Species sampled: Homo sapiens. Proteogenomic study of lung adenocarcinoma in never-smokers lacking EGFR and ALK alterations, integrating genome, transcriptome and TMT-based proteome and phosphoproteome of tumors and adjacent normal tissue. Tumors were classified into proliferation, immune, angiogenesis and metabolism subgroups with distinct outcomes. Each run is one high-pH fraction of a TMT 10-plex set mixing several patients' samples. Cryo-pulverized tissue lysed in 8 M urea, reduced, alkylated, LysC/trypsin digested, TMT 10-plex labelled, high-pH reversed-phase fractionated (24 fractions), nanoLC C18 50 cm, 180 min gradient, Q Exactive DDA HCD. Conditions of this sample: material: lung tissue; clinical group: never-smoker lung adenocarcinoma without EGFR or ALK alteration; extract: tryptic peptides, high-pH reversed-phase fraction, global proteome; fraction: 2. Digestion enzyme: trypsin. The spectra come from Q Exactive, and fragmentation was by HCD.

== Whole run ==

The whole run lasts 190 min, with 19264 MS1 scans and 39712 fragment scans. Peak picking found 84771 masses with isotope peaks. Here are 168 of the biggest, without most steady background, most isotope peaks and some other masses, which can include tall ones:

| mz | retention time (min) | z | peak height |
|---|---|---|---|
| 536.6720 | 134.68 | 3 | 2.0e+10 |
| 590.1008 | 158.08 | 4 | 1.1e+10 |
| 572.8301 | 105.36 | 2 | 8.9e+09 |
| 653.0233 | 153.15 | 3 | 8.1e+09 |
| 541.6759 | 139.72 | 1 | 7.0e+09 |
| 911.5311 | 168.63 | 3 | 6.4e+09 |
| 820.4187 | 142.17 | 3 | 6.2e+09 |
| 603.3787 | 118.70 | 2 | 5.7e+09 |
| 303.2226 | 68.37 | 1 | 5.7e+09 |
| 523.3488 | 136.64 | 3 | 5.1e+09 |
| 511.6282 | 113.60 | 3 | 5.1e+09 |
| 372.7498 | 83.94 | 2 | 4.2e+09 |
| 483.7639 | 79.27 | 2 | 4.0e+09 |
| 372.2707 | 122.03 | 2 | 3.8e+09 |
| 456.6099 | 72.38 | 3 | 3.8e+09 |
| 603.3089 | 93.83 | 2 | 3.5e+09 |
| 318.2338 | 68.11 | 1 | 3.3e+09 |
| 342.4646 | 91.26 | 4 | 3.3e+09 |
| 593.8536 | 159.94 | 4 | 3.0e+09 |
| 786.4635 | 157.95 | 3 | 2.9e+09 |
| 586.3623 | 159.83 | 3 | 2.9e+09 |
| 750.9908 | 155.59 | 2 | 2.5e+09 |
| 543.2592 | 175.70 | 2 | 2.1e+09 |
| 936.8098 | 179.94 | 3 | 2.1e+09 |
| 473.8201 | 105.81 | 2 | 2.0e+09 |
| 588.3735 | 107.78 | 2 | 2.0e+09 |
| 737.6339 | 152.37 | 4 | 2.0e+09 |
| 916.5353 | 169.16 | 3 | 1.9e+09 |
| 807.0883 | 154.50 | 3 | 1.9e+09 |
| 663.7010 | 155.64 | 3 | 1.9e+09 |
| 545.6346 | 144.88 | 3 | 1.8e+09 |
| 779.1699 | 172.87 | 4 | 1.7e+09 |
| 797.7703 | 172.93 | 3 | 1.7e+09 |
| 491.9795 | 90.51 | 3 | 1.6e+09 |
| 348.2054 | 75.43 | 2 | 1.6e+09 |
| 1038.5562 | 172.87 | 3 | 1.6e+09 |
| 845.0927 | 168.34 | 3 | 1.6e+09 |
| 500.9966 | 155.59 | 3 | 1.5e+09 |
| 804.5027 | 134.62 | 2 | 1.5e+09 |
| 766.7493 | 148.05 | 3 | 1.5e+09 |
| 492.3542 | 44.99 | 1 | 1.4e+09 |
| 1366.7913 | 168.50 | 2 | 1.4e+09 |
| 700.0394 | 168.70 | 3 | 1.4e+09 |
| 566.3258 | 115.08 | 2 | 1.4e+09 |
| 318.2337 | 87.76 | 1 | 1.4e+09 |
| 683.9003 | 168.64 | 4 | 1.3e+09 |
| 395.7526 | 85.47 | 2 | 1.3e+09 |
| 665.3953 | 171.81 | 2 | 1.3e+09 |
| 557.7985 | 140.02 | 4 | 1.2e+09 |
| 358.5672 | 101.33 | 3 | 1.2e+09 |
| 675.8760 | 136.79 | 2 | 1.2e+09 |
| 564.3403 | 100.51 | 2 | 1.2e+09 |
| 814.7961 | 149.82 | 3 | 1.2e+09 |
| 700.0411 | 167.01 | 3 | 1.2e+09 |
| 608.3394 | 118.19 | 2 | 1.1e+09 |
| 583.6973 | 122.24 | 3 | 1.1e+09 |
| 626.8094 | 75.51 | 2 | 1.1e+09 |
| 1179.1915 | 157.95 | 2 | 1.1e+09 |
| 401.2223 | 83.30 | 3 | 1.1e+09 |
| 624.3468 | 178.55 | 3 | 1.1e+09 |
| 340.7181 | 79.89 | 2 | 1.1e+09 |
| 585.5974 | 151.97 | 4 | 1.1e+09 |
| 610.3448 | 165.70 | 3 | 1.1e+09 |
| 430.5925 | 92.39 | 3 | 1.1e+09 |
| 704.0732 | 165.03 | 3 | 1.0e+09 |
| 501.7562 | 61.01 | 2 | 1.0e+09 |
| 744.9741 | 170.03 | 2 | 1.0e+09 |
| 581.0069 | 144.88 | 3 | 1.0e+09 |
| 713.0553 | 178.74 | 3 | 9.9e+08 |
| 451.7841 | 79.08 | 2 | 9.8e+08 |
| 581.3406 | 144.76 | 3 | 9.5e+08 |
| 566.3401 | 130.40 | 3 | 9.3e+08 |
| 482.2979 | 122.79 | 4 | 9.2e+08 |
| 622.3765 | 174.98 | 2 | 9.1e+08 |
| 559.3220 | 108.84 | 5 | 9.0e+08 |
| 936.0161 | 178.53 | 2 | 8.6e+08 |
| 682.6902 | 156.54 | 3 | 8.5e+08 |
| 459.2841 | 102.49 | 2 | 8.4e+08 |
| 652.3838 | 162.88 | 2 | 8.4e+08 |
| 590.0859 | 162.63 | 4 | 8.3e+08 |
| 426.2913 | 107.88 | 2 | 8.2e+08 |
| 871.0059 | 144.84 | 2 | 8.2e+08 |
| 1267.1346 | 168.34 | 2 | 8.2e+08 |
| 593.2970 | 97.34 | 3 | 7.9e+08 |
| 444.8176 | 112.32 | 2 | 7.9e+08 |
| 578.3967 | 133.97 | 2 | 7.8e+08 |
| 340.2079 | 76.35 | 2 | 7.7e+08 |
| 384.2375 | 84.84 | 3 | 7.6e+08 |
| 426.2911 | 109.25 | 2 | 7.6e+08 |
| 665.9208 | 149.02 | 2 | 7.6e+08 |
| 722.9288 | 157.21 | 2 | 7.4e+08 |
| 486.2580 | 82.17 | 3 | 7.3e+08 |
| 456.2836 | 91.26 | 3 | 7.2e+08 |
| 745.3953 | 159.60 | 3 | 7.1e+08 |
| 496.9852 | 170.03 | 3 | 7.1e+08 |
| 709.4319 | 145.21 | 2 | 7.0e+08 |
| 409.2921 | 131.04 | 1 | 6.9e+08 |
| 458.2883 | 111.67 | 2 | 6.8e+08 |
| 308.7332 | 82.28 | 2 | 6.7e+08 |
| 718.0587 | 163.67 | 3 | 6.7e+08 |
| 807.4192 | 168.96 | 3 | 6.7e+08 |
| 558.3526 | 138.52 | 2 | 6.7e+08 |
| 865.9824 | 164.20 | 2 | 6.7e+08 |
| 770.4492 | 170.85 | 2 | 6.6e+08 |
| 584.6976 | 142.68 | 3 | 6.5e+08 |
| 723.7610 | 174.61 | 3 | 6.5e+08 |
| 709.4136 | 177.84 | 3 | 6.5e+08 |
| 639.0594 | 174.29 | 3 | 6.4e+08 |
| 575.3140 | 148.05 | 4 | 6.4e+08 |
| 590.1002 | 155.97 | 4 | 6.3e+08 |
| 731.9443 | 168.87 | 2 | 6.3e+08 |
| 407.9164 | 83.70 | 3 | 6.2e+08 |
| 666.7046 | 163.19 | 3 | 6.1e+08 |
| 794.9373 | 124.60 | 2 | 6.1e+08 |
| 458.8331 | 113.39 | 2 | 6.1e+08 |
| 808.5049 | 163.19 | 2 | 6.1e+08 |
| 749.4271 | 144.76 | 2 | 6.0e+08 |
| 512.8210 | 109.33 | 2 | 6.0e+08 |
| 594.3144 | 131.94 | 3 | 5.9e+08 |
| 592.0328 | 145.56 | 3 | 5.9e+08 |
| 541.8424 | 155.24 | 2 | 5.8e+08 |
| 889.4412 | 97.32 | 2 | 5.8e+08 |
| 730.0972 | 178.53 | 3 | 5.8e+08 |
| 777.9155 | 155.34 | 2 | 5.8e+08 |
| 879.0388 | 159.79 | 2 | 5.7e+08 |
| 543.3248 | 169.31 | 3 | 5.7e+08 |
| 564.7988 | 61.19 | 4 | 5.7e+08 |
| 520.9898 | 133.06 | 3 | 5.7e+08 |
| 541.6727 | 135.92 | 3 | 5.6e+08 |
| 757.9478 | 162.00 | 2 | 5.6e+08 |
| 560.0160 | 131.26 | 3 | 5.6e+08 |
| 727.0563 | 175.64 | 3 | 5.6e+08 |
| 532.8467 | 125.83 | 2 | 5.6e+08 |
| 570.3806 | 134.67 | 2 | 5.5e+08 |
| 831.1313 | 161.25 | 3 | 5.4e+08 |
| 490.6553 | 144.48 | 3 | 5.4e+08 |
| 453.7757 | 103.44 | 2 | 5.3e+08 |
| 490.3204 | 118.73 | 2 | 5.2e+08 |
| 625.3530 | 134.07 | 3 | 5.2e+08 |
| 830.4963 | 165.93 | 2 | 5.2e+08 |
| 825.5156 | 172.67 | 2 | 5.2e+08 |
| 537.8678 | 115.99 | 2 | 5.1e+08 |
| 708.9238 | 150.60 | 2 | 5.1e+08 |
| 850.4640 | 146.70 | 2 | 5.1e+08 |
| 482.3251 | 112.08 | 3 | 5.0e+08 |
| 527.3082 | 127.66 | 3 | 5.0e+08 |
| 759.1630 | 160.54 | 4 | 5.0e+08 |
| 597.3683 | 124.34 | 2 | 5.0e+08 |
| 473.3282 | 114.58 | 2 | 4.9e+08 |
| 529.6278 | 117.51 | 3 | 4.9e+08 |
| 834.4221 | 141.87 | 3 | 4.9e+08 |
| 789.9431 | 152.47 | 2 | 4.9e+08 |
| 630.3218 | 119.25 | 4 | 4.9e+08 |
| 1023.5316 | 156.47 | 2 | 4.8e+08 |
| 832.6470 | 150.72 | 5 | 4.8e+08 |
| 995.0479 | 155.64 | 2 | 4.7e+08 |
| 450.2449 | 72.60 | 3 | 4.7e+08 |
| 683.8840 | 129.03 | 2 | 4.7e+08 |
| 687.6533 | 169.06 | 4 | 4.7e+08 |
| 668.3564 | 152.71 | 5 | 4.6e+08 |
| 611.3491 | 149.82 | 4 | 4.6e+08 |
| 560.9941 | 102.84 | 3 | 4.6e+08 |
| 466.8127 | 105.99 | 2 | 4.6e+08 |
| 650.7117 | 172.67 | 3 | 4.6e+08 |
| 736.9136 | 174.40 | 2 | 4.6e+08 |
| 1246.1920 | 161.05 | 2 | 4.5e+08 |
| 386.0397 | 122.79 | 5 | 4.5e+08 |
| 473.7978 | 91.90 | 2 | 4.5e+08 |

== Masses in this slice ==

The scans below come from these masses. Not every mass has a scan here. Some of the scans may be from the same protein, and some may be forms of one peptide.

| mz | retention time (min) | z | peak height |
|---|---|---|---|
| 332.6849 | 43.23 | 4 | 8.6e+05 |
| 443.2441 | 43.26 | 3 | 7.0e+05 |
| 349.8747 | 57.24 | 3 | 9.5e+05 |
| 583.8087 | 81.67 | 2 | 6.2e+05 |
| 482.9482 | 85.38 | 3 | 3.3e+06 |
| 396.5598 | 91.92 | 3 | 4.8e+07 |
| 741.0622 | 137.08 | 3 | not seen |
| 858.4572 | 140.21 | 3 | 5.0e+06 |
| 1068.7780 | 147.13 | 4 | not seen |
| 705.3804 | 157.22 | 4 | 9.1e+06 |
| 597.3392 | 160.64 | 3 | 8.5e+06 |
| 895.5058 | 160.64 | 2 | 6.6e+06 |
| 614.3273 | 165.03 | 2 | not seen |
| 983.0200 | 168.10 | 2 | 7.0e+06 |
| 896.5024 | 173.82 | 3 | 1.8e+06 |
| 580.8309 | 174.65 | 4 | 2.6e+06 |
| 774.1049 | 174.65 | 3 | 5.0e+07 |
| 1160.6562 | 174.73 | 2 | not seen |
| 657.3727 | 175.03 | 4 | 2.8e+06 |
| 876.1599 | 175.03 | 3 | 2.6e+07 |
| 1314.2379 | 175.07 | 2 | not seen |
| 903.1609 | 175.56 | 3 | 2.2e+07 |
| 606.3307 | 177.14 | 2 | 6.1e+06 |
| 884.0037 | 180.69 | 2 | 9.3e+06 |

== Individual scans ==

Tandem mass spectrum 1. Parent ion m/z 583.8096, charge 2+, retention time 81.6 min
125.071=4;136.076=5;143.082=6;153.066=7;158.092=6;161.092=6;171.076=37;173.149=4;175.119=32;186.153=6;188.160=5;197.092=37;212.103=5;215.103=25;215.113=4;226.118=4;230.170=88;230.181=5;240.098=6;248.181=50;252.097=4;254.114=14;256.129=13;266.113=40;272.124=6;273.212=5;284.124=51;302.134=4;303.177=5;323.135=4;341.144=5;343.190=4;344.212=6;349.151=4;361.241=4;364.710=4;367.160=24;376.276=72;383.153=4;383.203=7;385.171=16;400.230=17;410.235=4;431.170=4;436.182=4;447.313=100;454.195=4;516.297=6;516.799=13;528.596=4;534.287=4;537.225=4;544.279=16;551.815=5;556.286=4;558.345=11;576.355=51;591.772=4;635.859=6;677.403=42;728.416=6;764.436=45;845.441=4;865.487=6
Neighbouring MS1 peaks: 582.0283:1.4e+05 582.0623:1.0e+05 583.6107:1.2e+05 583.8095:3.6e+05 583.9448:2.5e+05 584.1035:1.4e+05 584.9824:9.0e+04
Labelled peaks:
b2-H2O	197.092
b2	215.103
tag ion	230.170
b3-H2O	284.124
b3	302.134
y1	376.276
b4-H2O	385.171
y2	447.313
y3-H2O	558.345
y3	576.355
y4	677.403
y5	764.436
y6	865.487
Top candidate: [Acetyl]-ATSTSTEAK[TMT6plex]
Certainty: firm
Alternatives: none
Protein: BLOC-3 complex member HPS4 (HPS4, Q9NQG7)

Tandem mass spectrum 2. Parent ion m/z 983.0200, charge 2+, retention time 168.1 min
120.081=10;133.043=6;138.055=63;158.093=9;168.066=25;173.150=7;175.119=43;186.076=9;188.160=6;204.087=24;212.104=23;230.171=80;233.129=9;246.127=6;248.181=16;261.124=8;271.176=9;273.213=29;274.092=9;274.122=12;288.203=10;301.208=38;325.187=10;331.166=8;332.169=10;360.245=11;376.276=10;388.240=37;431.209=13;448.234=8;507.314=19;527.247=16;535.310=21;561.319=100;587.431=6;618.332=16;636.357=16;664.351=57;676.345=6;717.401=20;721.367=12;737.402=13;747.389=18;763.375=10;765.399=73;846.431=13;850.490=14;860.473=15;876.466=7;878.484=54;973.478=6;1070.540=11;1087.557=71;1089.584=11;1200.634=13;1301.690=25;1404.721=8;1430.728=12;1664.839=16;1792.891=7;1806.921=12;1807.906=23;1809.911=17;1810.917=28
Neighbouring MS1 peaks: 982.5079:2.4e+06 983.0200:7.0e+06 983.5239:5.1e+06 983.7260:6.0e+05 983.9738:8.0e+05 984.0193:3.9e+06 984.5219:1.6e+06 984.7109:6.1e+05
Labelled peaks:
imm F	120.081
imm C(cam)	133.043
y1-NH3	158.093
y1	175.119
internal PN	212.104
tag ion	230.171
internal LC[Carbamidomethyl]-CO	246.127
y2-NH3	271.176
a1	273.213
internal LC[Carbamidomethyl]	274.122
y2	288.203
b1	301.208
internal LPN	325.187
a2	360.245
b2	388.240
y3-NH3	431.209
y3	448.234
a3	507.314
internal PNISD	527.247
b3	535.310
y4	561.319
a4	636.357
b4	664.351
y5	676.345
a5	737.402
b5-H2O	747.389
y6	763.375
b5	765.399
a6	850.490
b6-H2O	860.473
y7	876.466
b6	878.484
y8-NH3	973.478
y9-NH3	1070.540
y9	1087.557
b8	1089.584
y10	1200.634
y11	1301.690
b11	1404.721
y12	1430.728
y14	1664.839
Top candidate: [TMT6plex]-ASFETLPNISDLC[Carbamidomethyl]LR
Certainty: firm
Alternatives: none
Protein: Mitochondrial fission regulator 1-like (MTFR1L, Q9H019)

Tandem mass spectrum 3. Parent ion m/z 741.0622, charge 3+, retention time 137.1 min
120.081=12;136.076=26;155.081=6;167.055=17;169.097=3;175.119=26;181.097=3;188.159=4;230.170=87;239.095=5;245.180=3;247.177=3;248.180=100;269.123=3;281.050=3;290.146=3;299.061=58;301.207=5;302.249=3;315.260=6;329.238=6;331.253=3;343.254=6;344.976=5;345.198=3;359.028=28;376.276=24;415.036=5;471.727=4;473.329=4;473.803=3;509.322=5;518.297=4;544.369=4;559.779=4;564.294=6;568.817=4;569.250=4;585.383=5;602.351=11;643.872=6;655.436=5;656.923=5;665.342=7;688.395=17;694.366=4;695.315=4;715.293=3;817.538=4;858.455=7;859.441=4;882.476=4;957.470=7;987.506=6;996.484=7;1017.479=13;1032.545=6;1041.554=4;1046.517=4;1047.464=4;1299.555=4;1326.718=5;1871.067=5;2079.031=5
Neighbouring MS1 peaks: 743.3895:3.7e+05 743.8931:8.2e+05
Labelled peaks: none made
Top candidate: unassigned

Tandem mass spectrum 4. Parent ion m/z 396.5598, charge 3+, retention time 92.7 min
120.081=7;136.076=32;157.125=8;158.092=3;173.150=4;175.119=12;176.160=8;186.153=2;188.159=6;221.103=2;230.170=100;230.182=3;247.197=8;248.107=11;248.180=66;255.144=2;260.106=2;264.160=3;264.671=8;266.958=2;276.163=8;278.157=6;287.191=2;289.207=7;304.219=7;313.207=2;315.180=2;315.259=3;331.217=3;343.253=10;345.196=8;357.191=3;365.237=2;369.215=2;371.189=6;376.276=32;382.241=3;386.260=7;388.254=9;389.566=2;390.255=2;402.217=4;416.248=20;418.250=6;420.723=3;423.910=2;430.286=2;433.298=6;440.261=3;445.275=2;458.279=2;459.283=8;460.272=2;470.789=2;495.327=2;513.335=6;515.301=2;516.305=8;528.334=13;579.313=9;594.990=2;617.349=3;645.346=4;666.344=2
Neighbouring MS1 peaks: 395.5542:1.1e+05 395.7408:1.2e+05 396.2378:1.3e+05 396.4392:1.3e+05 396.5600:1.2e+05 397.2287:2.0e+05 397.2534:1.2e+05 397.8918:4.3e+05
Labelled peaks: none made
Top candidate: not identified

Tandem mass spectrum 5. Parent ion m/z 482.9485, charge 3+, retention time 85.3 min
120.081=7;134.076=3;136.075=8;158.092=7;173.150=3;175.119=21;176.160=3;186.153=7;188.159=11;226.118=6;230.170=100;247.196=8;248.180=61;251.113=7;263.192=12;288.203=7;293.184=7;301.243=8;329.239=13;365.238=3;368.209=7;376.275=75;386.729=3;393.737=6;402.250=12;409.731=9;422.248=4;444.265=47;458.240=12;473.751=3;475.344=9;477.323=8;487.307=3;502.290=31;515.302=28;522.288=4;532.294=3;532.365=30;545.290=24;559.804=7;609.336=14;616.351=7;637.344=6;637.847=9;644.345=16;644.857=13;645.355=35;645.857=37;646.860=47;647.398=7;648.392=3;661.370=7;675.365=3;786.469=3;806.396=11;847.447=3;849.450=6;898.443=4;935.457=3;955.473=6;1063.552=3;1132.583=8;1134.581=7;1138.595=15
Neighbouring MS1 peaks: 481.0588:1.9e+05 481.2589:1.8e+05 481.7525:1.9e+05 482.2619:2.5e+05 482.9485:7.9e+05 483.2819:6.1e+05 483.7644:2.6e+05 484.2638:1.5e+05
Labelled peaks:
tag ion	230.170
a1	301.243
b1	329.239
y1	376.275
y5-NH3++	393.737
y5++	402.250
b2	444.265
b6++	458.240
y2	475.344
a3	487.307
y7++	502.290
b3	515.302
y3	532.365
y8++	559.804
a4	616.351
b4	644.345
y4	647.398
y5-NH3	786.469
b6-NH3	898.443
b7-NH3	955.473
Top candidate: [TMT6plex]-VDAERDGVK[TMT6plex]
Certainty: firm
Alternatives: none
Protein: Ubiquitin-conjugating enzyme E2 R1 (CDC34, P49427)

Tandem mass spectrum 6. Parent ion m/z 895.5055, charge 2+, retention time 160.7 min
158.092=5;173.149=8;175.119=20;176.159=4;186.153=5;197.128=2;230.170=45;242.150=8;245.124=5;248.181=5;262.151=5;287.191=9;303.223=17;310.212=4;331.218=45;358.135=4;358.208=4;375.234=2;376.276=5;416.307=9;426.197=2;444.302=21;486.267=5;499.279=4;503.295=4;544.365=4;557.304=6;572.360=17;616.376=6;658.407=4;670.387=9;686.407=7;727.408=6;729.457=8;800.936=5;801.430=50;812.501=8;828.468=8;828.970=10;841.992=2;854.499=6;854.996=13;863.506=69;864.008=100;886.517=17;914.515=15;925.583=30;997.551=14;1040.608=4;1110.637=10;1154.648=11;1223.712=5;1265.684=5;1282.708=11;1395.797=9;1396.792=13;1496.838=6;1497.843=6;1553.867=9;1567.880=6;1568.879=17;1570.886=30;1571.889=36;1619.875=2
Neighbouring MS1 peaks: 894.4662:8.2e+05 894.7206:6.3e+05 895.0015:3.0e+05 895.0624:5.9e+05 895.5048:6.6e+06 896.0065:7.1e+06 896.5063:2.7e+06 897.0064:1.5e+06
Labelled peaks:
y1-NH3	158.092
y1	175.119
tag ion	230.170
y2-NH3	245.124
y2	262.151
a1	303.223
b1	331.218
internal QND	358.135
y3-NH3	358.208
y3	375.234
a2	416.307
b2	444.302
y4-NH3	486.267
y4	503.295
a3	544.365
b3	572.360
y5	616.376
a4	658.407
b4	686.407
y6	729.457
b5	801.430
y7-CH4SO	812.501
p-CH4SO++	863.506
p-CH4SO++ isotope	864.008
a6	886.517
b6	914.515
y8-CH4SO	925.583
b7-CH4SO	997.551
y9-CH4SO	1040.608
b8-CH4SO	1110.637
y10-CH4SO	1154.648
b9-CH4SO	1223.712
y11-CH4SO	1282.708
y12-CH4SO	1395.797
y12-CH4SO isotope	1396.792
Top candidate: [TMT6plex]-TIQNDIM[Oxidation]LLQLSR
Certainty: firm
Alternatives: none
Protein: Cathepsin G (CTSG, P08311)

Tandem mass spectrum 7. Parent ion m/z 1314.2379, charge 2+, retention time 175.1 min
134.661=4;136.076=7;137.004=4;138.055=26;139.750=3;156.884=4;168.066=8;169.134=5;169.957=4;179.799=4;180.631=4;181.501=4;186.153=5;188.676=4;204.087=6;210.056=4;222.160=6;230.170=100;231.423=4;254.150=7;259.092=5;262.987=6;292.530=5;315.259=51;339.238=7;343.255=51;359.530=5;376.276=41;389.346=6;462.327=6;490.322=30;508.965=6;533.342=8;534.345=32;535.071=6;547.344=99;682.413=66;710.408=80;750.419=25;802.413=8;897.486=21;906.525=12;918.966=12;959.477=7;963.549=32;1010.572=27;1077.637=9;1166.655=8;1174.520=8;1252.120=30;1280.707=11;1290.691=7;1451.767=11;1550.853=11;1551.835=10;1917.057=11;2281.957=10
Labelled peaks:
imm Y	136.076
tag ion	230.170
internal PVG	254.150
a1	315.259
b1	343.255
y1	376.276
a2	462.327
b2	490.322
y3	534.345
b3	547.344
a4	682.413
b4	710.408
y5	750.419
y6	897.486
b6	906.525
b7	963.549
y7	1010.572
y9	1166.655
y10	1280.707
y12	1451.767
y17	1917.057
Top candidate: [TMT6plex]-IFGYPVGIVGNNGVLFSESAK[TMT6plex] isolated at M+1
Certainty: firm
Alternatives: none
Protein: Methylcrotonoyl-CoA carboxylase beta chain, mitochondrial (MCCC2, Q9HCC0)

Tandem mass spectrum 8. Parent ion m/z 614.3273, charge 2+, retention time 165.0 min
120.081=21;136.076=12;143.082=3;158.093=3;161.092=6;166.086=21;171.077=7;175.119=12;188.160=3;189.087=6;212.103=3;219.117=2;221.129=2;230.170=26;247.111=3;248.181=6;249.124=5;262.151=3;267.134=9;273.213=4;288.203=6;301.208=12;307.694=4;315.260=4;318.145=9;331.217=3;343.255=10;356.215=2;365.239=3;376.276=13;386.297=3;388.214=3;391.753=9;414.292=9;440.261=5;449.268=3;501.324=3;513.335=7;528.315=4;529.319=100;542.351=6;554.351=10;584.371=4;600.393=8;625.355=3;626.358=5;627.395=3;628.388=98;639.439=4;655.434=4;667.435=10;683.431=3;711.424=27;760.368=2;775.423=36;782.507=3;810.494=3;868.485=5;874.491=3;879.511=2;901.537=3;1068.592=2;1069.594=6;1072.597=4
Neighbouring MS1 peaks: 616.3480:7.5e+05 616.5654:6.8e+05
Labelled peaks:
imm F	120.081
internal ST-CO	161.092
y1	166.086
internal ST-H2O	171.077
internal ST	189.087
internal VM[Oxidation]-CO	219.117
tag ion	230.170
internal VM[Oxidation]	247.111
y2-H2O	249.124
y2	267.134
a1	273.213
b1	301.208
a2	386.297
b2	414.292
a3	501.324
b3	529.319
a4	600.393
b4	628.388
b5-CH4SO	711.424
b5	775.423
b6-CH4SO	810.494
b6	874.491
Top candidate: [TMT6plex]-ALDVM[Oxidation]VSTF
Certainty: firm
Alternatives: none
Protein: Protein S100-A4 (S100A4, P26447)

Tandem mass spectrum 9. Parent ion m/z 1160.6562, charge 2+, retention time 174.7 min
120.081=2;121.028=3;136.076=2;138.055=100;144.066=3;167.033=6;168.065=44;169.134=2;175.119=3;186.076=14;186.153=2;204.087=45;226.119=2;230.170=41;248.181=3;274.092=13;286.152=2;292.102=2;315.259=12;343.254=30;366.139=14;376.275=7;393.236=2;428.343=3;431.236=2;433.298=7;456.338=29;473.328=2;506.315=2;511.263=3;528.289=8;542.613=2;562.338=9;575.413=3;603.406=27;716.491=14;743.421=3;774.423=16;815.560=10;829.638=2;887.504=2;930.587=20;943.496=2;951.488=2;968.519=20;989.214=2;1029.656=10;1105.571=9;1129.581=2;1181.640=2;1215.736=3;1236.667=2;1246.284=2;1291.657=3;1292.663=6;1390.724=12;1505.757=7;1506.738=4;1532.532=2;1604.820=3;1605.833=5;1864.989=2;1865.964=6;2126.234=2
Labelled peaks:
imm F	120.081
y1	175.119
tag ion	230.170
y2-NH3	286.152
a1	315.259
b1	343.254
a2	428.343
y3	431.236
b2	456.338
y4-NH3	511.263
y4	528.289
a3	575.413
b3	603.406
b4	716.491
b5	815.560
b6	930.587
y8-NH3	951.488
y8	968.519
b7	1029.656
y9	1105.571
b8	1215.736
y10	1291.657
y11	1390.724
y12	1505.757
y13	1604.820
y13 isotope	1605.833
Top candidate: [TMT6plex]-LIFIVDVWHPELTPQQR
Certainty: firm
Alternatives: none
Protein: Aspartyl/asparaginyl beta-hydroxylase (ASPH, Q12797)

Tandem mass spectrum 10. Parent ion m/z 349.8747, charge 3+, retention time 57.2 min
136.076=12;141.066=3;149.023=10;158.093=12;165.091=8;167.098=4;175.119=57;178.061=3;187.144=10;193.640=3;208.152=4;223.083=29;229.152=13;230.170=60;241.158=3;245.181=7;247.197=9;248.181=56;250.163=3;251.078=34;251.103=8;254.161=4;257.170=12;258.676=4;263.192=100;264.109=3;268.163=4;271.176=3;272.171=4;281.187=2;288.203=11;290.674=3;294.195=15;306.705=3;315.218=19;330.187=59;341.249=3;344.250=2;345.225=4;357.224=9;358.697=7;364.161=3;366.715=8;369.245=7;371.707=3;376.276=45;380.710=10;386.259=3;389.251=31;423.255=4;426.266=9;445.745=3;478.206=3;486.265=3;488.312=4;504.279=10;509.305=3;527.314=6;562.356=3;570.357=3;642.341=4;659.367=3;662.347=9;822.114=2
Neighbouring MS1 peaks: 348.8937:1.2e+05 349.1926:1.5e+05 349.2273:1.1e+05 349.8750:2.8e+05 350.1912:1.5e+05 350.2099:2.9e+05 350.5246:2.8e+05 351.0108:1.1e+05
Labelled peaks:
y1-NH3	158.093
y1	175.119
b1++	193.640
tag ion	230.170
y2-NH3	271.176
y2	288.203
b4++	330.187
b5-H2O++	371.707
b5++	380.710
y3	389.251
b2-NH3	426.266
y4-H2O	486.265
y4	504.279
b3-NH3	527.314
b4-NH3	642.341
b4	659.367
y6	662.347
Top candidate: [TMT6plex]-RGTDTLR
Certainty: good
Alternatives: none
Protein: Cathepsin G (CTSG, P08311)

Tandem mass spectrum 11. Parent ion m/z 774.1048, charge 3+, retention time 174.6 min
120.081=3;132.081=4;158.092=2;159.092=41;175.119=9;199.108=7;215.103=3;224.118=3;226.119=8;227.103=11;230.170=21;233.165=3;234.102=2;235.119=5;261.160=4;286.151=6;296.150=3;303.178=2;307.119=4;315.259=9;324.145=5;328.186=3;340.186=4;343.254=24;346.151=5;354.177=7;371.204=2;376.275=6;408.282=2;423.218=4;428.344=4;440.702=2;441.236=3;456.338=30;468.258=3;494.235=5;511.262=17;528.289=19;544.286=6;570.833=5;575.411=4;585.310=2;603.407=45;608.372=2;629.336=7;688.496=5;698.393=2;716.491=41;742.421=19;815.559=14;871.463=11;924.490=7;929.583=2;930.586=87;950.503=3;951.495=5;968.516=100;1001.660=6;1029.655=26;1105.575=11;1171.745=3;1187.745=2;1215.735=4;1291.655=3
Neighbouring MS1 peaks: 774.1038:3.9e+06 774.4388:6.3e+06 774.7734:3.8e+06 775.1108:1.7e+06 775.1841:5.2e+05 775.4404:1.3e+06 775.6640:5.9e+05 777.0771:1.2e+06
Same neutral mass as scan 9, in a different charge state and at about the same time. The peaks in common include that scan's b6, b7, b8, y1, y4, y8, y9 and y10.
Labelled peaks:
imm F	120.081
y1-NH3	158.092
imm W	159.092
y1	175.119
internal TP	199.108
internal VD	215.103
internal PQ	226.119
internal PE	227.103
tag ion	230.170
internal IF-CO	233.165
internal HP	235.119
internal IF	261.160
y2-NH3	286.151
internal WH-CO	296.150
y2	303.178
a1	315.259
internal WH	324.145
internal IVD	328.186
internal PEL	340.186
b1	343.254
internal PQQ	354.177
a2	428.344
internal PELT	441.236
b2	456.338
y4-NH3	511.262
y4	528.289
y9-H2O++	544.286
a3	575.411
b3	603.407
y5	629.336
a4	688.496
b4	716.491
y6	742.421
b5	815.559
y7	871.463
b6	930.586
y8-H2O	950.503
y8-NH3	951.495
y8	968.516
a7	1001.660
b7	1029.655
y9	1105.575
a8	1187.745
b8	1215.735
y10	1291.655
Top candidate: [TMT6plex]-LIFIVDVWHPELTPQQR
Certainty: firm
Alternatives: none
Protein: Aspartyl/asparaginyl beta-hydroxylase (ASPH, Q12797)

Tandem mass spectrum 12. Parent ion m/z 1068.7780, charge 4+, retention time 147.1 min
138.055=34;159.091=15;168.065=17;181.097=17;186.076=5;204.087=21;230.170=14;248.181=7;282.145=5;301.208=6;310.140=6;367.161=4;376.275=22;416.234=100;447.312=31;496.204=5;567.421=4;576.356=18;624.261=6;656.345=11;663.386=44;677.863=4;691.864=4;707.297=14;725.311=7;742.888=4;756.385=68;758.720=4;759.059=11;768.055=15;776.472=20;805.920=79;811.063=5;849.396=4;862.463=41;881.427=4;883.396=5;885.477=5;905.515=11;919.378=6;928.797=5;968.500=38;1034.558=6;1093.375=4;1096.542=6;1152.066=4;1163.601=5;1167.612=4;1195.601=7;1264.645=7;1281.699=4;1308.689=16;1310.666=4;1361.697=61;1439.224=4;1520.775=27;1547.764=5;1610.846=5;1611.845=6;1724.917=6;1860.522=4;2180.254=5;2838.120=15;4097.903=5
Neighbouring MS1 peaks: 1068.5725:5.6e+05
Labelled peaks:
imm W	159.091
tag ion	230.170
b1	301.208
internal PDP	310.140
y1	376.275
b2	416.234
y2	447.312
y3	576.356
b10++	656.345
y4	663.386
b11++	691.864
b12++	756.385
y5	776.472
b13++	805.920
b14++	862.463
y6	905.515
b16++	968.500
y7	1034.558
y8	1163.601
y9	1264.645
y10	1361.697
y11	1547.764
b13	1610.846
b13 isotope	1611.845
Top candidate: [TMT6plex]-ADPGRQESLQAEVIPDPM[Oxidation]EGEQTWPTEEELSEAK[TMT6plex] isolated at M+1
Certainty: fair
Alternatives: [TMT6plex]-ADPGRQESLQAEVIPDP[Oxidation]MEGEQTWPTEEELSEAK[TMT6plex] isolated at M+1 (speculative)
Protein: Pre-rRNA-processing protein TSR1 homolog (TSR1, Q2NL82)

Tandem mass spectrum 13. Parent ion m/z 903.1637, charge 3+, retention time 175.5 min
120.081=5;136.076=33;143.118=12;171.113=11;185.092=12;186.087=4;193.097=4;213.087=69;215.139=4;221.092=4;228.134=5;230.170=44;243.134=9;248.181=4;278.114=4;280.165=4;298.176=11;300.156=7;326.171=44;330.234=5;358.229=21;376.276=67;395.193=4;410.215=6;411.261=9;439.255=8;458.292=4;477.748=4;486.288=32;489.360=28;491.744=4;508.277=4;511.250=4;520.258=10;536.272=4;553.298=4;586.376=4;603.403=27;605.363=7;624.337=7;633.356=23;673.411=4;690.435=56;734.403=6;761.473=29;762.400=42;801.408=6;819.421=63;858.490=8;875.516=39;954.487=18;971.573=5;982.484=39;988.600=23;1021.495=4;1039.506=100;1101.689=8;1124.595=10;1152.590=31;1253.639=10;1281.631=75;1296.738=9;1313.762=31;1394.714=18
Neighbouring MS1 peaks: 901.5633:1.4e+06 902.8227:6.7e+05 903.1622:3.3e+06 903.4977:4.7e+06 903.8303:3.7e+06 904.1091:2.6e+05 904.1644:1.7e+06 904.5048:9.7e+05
Labelled peaks:
imm F	120.081
imm Y	136.076
internal GL-CO	143.118
internal GL	171.113
internal PD-CO	185.092
internal NA	186.087
internal GY-CO	193.097
internal PD	213.087
internal LE-CO	215.139
internal GY	221.092
internal LN	228.134
tag ion	230.170
internal LE	243.134
internal GYG	278.114
internal GLE	300.156
internal IPD	326.171
a1	330.234
b1	358.229
y1	376.276
internal IPDI	439.255
a2	458.292
b2	486.288
y2	489.360
internal PDILN	553.298
y3-NH3	586.376
y3	603.403
a3	605.363
internal PDILNA	624.337
b3	633.356
y4-NH3	673.411
y4	690.435
a4	734.403
y5	761.473
b4	762.400
b5-H2O	801.408
b5	819.421
y6-NH3	858.490
y6	875.516
a6	954.487
y7-NH3	971.573
b6	982.484
y7	988.600
b7-H2O	1021.495
b7	1039.506
y8	1101.689
a8	1124.595
b8	1152.590
a9	1253.639
b9	1281.631
y10-NH3	1296.738
y10	1313.762
b10	1394.714
Top candidate: [TMT6plex]-QQFEGYGLEIPDILNASNLK[TMT6plex]
Certainty: firm
Alternatives: none
Protein: Translation machinery-associated protein 16 (TMA16, Q96EY4)

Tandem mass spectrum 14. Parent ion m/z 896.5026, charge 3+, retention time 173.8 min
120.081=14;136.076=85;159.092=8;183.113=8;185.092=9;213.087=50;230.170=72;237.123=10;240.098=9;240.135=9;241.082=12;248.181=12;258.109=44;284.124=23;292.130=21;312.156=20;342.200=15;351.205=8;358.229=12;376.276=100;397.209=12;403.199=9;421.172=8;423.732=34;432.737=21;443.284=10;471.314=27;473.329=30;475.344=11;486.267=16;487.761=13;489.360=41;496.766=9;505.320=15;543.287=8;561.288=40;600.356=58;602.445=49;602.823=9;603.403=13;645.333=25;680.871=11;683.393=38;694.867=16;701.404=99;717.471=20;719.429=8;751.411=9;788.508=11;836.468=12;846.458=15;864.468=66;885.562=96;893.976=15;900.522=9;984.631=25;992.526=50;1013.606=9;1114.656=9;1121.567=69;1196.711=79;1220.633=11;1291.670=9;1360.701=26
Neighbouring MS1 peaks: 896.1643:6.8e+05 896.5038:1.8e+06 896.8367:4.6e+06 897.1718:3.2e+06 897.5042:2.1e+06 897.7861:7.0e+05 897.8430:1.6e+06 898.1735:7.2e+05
Labelled peaks:
imm Y	136.076
internal PD-CO	185.092
internal PD	213.087
tag ion	230.170
internal QE-H2O	240.098
internal QE	258.109
internal PAD	284.124
internal YQ	292.130
internal PDV	312.156
internal DLL	342.200
b2	358.229
y1	376.276
internal PADL	397.209
internal YQE	421.172
y6++	443.284
b3	471.314
y2	489.360
b4	600.356
y3	602.445
b5-H2O	683.393
b5	701.404
y4	717.471
y5	788.508
a6	836.468
b6-H2O	846.458
b6	864.468
y6	885.562
y7	984.631
b7	992.526
b8	1121.567
y9	1196.711
b9	1220.633
b10	1291.670
b11-H2O	1360.701
Top candidate: [TMT6plex]-GAIETYQEVASLPDVPADLLK[TMT6plex]
Certainty: firm
Alternatives: none
Protein: Aspartyl/asparaginyl beta-hydroxylase (ASPH, Q12797)

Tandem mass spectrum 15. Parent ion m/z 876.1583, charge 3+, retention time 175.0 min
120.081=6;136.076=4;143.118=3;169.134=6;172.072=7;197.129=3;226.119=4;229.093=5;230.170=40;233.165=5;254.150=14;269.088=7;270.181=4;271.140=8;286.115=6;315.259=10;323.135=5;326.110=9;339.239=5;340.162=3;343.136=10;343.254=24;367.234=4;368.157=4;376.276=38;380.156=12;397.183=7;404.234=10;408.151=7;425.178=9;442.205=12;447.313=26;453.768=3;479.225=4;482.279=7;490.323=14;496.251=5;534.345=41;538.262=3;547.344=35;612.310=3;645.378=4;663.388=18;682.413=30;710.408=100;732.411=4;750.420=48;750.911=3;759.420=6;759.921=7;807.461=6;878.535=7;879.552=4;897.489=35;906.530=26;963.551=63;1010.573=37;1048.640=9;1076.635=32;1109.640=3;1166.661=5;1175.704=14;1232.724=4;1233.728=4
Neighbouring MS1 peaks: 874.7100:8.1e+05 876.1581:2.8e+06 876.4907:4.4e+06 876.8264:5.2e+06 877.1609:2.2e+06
Labelled peaks:
imm F	120.081
imm Y	136.076
internal PV-CO	169.134
internal GN	172.072
internal PV	197.129
internal NN	229.093
tag ion	230.170
internal PVG	254.150
internal VGI	270.181
internal VGN	271.140
internal GNN	286.115
a1	315.259
internal GNNG	343.136
b1	343.254
internal PVGI	367.234
y1	376.276
y2	447.313
b2	490.323
y3	534.345
b3	547.344
y4-H2O	645.378
y4	663.388
a4	682.413
b4	710.408
y5-H2O	732.411
y5	750.420
b5	807.461
a6	878.535
y6	897.489
b6	906.530
b7	963.551
y7	1010.573
a8	1048.640
b8	1076.635
y8	1109.640
y9	1166.661
b9	1175.704
b10	1232.724
b10 isotope	1233.728
Top candidate: [TMT6plex]-IFGYPVGIVGNNGVLFSESAK[TMT6plex]
Certainty: firm
Alternatives: none
Protein: Methylcrotonoyl-CoA carboxylase beta chain, mitochondrial (MCCC2, Q9HCC0)

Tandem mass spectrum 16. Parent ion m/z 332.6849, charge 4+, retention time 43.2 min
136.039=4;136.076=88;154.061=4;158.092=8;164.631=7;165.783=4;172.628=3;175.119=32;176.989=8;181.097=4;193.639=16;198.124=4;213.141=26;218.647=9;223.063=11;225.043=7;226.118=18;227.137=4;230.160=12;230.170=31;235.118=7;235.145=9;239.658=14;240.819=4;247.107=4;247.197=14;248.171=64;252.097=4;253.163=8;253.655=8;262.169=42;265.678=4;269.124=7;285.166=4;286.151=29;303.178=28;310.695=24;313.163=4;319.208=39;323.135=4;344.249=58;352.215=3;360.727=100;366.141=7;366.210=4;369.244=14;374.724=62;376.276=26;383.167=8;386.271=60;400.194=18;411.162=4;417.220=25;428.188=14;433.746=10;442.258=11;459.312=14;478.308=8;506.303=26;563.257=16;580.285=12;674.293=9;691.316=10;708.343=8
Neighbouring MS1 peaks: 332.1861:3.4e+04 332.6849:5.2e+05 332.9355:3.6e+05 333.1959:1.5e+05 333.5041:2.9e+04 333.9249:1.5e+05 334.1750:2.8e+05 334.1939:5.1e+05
Labelled peaks:
imm Y	136.076
y1-NH3	158.092
y1	175.119
b1++	193.639
internal PQ-CO	198.124
internal PQ	226.118
tag ion	230.170
internal HP	235.118
b2-H2O++	253.163
b2-NH3++	253.655
b2++	262.169
y2-H2O	285.166
y2-NH3	286.151
y2	303.178
b3++	310.695
b4-NH3++	366.210
b4++	374.724
b1	386.271
y3-NH3	400.194
y3	417.220
b2-NH3	506.303
y4-NH3	563.257
y4	580.285
y5-NH3	691.316
y5	708.343
Top candidate: [TMT6plex]-RHPQYNQR
Certainty: firm
Alternatives: none
Protein: Cathepsin G (CTSG, P08311)

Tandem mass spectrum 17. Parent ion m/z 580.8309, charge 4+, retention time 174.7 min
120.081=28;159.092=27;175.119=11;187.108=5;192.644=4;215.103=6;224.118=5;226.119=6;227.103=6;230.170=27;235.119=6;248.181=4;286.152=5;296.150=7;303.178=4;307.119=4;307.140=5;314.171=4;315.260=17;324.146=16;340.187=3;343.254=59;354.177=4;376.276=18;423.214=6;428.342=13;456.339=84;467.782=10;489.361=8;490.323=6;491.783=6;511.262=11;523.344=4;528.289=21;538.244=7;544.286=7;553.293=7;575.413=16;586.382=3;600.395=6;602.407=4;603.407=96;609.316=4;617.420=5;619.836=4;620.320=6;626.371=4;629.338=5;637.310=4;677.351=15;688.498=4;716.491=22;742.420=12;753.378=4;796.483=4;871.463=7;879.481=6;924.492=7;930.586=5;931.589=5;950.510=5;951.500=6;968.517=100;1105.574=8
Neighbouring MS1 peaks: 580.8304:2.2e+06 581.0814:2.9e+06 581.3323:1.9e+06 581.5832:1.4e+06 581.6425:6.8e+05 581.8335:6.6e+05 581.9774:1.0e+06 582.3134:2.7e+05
The same neutral mass as scan 11, in a different charge state and at about the same time. Shared peaks include that scan's y1, y2, y4, y5, y6, y7, y8 and y9.
Labelled peaks:
imm F	120.081
imm W	159.092
y1	175.119
internal VD-CO	187.108
internal VD	215.103
internal PQ	226.119
internal PE	227.103
tag ion	230.170
internal HP	235.119
y2-NH3	286.152
internal WH-CO	296.150
y2	303.178
internal VDV	314.171
a1	315.260
internal WH	324.146
internal PEL	340.187
b1	343.254
internal PQQ	354.177
internal VWH	423.214
a2	428.342
b2	456.339
y4-NH3	511.262
y4	528.289
internal DVWH	538.244
y9-H2O++	544.286
y9++	553.293
a3	575.413
b3	603.407
y5	629.338
a4	688.498
b4	716.491
y6	742.420
y12++	753.378
y7	871.463
b6	930.586
b6 isotope	931.589
y8-H2O	950.510
y8	968.517
y9	1105.574
Top candidate: [TMT6plex]-LIFIVDVWHPELTPQQR
Certainty: firm
Alternatives: none
Protein: Aspartyl/asparaginyl beta-hydroxylase (ASPH, Q12797)

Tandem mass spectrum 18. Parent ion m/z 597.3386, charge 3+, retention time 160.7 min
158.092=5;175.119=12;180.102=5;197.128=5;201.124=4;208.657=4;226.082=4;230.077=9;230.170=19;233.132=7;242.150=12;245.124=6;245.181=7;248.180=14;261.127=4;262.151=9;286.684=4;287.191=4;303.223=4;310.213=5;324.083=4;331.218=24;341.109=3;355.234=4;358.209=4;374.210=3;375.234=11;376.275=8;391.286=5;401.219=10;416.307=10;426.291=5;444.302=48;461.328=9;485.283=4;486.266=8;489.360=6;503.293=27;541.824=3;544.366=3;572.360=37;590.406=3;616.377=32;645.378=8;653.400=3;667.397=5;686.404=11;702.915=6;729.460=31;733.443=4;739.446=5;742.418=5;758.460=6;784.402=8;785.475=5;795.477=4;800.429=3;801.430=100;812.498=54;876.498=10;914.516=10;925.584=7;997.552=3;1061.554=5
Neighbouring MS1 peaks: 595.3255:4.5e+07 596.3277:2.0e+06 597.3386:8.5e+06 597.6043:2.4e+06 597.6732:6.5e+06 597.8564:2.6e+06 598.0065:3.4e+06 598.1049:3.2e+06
Same neutral mass as scan 6, in a different charge state and at about the same time. Recurring here: that scan's b5, b6, y1, y2, y3, y4, y5 and y6.
Labelled peaks:
y1-NH3	158.092
y1	175.119
internal LS	201.124
internal ND	230.077
tag ion	230.170
internal IM[Oxidation]-CO	233.132
internal IQ	242.150
y2-NH3	245.124
internal IM[Oxidation]	261.127
y2	262.151
a1	303.223
b1	331.218
internal LLQ	355.234
y3-NH3	358.209
internal IM[Oxidation]L	374.210
y3	375.234
a2	416.307
b2-H2O	426.291
b2	444.302
y4-H2O	485.283
y4-NH3	486.266
y4	503.293
a3	544.366
b3	572.360
y5	616.377
b4	686.404
y6	729.460
b5-NH3	784.402
b5	801.430
y7-CH4SO	812.498
y7	876.498
b6	914.516
y8-CH4SO	925.584
b7-CH4SO	997.552
b7	1061.554
Top candidate: [TMT6plex]-TIQNDIM[Oxidation]LLQLSR
Certainty: firm
Alternatives: none
Protein: Cathepsin G (CTSG, P08311)

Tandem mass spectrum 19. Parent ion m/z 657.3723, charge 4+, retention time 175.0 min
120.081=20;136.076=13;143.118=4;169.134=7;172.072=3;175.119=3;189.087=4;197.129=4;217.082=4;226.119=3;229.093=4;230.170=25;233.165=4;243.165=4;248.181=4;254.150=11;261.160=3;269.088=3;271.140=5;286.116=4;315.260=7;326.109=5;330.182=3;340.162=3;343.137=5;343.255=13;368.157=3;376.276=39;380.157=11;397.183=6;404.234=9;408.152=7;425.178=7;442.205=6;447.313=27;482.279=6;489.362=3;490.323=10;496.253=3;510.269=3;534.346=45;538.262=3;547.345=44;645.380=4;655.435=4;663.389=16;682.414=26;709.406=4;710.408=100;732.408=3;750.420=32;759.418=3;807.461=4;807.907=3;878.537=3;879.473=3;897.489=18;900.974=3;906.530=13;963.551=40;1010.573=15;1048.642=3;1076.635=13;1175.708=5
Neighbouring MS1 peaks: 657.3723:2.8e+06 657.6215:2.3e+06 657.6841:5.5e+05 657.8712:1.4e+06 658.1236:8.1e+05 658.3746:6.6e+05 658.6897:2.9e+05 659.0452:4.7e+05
The same neutral mass as scan 15, at another charge and at about the same time. The peaks in common include that scan's b9, y1, y2, y3, y4, y5, y6 and y7.
Labelled peaks:
imm F	120.081
imm Y	136.076
internal PV-CO	169.134
internal GN	172.072
internal SE-CO	189.087
internal PV	197.129
internal SE	217.082
internal NN	229.093
tag ion	230.170
internal LF-CO	233.165
internal PVG	254.150
internal LF	261.160
internal VGN	271.140
internal GNN	286.116
a1	315.260
internal GNNG	343.137
b1	343.255
y1	376.276
y2	447.313
b2	490.323
y3	534.346
b3	547.345
y4-H2O	645.380
y4	663.389
a4	682.414
b4	710.408
y5-H2O	732.408
y5	750.420
b5	807.461
a6	878.537
y6-H2O	879.473
y6	897.489
b6	906.530
b7	963.551
y7	1010.573
a8	1048.642
b8	1076.635
b9	1175.708
Top candidate: [TMT6plex]-IFGYPVGIVGNNGVLFSESAK[TMT6plex]
Certainty: firm
Alternatives: none
Protein: Methylcrotonoyl-CoA carboxylase beta chain, mitochondrial (MCCC2, Q9HCC0)

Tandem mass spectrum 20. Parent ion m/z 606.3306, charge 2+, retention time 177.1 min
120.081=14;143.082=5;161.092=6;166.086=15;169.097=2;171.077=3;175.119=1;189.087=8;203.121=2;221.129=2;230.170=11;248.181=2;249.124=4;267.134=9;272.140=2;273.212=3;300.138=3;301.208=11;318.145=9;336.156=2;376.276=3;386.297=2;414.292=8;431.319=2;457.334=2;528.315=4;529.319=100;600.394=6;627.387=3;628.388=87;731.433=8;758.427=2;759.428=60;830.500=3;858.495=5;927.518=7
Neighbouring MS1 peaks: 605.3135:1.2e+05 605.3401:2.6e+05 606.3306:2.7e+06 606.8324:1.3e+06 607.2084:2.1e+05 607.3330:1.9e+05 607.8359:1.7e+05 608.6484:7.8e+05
Against scan 8, the neutral mass is about 15.99 Da lighter. Shared peaks include scan 8's b1, b2, b3, b4, y1 and y2. Shifted by that mass: scan 8's b5 to 759.428, b6 to 858.495.
Labelled peaks:
imm F	120.081
internal ST-CO	161.092
y1	166.086
internal ST-H2O	171.077
internal ST	189.087
tag ion	230.170
y2-H2O	249.124
y2	267.134
a1	273.212
b1	301.208
y3-H2O	336.156
a2	386.297
b2	414.292
b3	529.319
a4	600.394
b4	628.388
a5	731.433
b5	759.428
a6	830.500
b6	858.495
b7-H2O	927.518
Top candidate: [TMT6plex]-ALDVMVSTF
Certainty: firm
Alternatives: none
Protein: Protein S100-A4 (S100A4, P26447)

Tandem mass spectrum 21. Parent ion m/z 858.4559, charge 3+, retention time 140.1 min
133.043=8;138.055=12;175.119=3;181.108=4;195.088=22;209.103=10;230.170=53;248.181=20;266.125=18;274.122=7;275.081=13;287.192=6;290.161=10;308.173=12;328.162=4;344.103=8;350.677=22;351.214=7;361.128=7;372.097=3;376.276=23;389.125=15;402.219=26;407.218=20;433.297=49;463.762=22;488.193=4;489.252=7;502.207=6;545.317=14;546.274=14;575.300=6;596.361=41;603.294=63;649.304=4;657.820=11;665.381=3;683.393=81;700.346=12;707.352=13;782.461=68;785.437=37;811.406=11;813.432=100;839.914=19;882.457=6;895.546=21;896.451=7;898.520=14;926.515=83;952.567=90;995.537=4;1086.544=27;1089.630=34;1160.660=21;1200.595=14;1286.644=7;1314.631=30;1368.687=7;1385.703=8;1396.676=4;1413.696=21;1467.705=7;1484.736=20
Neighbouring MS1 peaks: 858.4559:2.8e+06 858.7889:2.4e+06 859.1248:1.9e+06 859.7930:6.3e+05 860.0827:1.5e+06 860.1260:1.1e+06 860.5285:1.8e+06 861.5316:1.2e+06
Labelled peaks:
imm C(cam)	133.043
internal AH-CO	181.108
internal HG	195.088
internal AH	209.103
tag ion	230.170
internal AHG	266.125
internal LC[Carbamidomethyl]	274.122
internal C[Carbamidomethyl]N	275.081
b1	287.192
internal VAH	308.173
internal NNV	328.162
y1	376.276
internal C[Carbamidomethyl]NN	389.125
b2	402.219
y2	433.297
internal C[Carbamidomethyl]NNV	488.193
b3	489.252
internal LC[Carbamidomethyl]NN	502.207
y8++	545.317
b4	546.274
a5	575.300
y3	596.361
b5	603.294
y4-H2O	665.381
y4	683.393
b6	700.346
y5	782.461
a7	785.437
b14++	811.406
b7	813.432
b15++	839.914
y6	895.546
b16++	896.451
a8	898.520
b8	926.515
y7	952.567
b9	1086.544
y8	1089.630
y9	1160.660
b10	1200.595
a11	1286.644
b11	1314.631
a12	1385.703
b12-NH3	1396.676
b12	1413.696
b13-NH3	1467.705
b13	1484.736
Top candidate: [TMT6plex]-GDSGGPLLC[Carbamidomethyl]NNVAHGIVSYGK[TMT6plex]
Certainty: firm
Alternatives: none
Protein: Cathepsin G (CTSG, P08311)

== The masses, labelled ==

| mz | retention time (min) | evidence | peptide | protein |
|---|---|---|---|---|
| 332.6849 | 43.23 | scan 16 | [TMT6plex]-RHPQYNQR | CTSG |
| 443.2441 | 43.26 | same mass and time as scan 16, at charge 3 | [TMT6plex]-RHPQYNQR | CTSG |
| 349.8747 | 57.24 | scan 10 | [TMT6plex]-RGTDTLR | CTSG |
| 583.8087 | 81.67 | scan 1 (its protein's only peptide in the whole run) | [Acetyl]-ATSTSTEAK[TMT6plex] | HPS4 (rests on one peptide) |
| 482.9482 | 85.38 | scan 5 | [TMT6plex]-VDAERDGVK[TMT6plex] | CDC34 |
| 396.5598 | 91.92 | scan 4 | unknown | - |
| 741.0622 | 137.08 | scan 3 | unknown | - |
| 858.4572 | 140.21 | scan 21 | [TMT6plex]-GDSGGPLLC[Carbamidomethyl]NNVAHGIVSYGK[TMT6plex] | CTSG |
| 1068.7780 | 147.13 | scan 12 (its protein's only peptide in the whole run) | [TMT6plex]-ADPGRQESLQAEVIPDPM[Oxidation]EGEQTWPTEEELSEAK[TMT6plex] isolated at M+1 (site uncertain) | TSR1 (rests on one peptide) |
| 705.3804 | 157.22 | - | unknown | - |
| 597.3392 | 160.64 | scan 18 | [TMT6plex]-TIQNDIM[Oxidation]LLQLSR | CTSG |
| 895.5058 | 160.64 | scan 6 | [TMT6plex]-TIQNDIM[Oxidation]LLQLSR | CTSG |
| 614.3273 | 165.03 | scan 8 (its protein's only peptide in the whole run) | [TMT6plex]-ALDVM[Oxidation]VSTF | S100A4 (rests on one peptide) |
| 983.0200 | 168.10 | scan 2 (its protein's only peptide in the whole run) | [TMT6plex]-ASFETLPNISDLC[Carbamidomethyl]LR | MTFR1L (rests on one peptide) |
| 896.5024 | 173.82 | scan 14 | [TMT6plex]-GAIETYQEVASLPDVPADLLK[TMT6plex] | ASPH |
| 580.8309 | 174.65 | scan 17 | [TMT6plex]-LIFIVDVWHPELTPQQR | ASPH |
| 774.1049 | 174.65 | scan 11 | [TMT6plex]-LIFIVDVWHPELTPQQR | ASPH |
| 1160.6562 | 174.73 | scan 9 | [TMT6plex]-LIFIVDVWHPELTPQQR | ASPH |
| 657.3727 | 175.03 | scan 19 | [TMT6plex]-IFGYPVGIVGNNGVLFSESAK[TMT6plex] | MCCC2 |
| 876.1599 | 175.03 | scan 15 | [TMT6plex]-IFGYPVGIVGNNGVLFSESAK[TMT6plex] | MCCC2 |
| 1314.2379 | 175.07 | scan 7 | [TMT6plex]-IFGYPVGIVGNNGVLFSESAK[TMT6plex] isolated at M+1 | MCCC2 |
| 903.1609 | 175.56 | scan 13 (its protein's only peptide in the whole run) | [TMT6plex]-QQFEGYGLEIPDILNASNLK[TMT6plex] | TMA16 (rests on one peptide) |
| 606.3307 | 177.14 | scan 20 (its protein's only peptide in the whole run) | [TMT6plex]-ALDVMVSTF | S100A4 (rests on one peptide) |
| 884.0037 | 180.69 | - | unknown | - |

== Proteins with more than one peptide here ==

- Scans 6, 10, 16, 18 and 21: 4 peptides of Cathepsin G (CTSG, P08311). These scans cover residues 96-116, 154-160 and 199-219 of its 255 residues.
- Scans 9, 11, 14 and 17: 2 peptides of Aspartyl/asparaginyl beta-hydroxylase (ASPH, Q12797). These scans cover residues 400-420 and 736-752 of its 758 residues.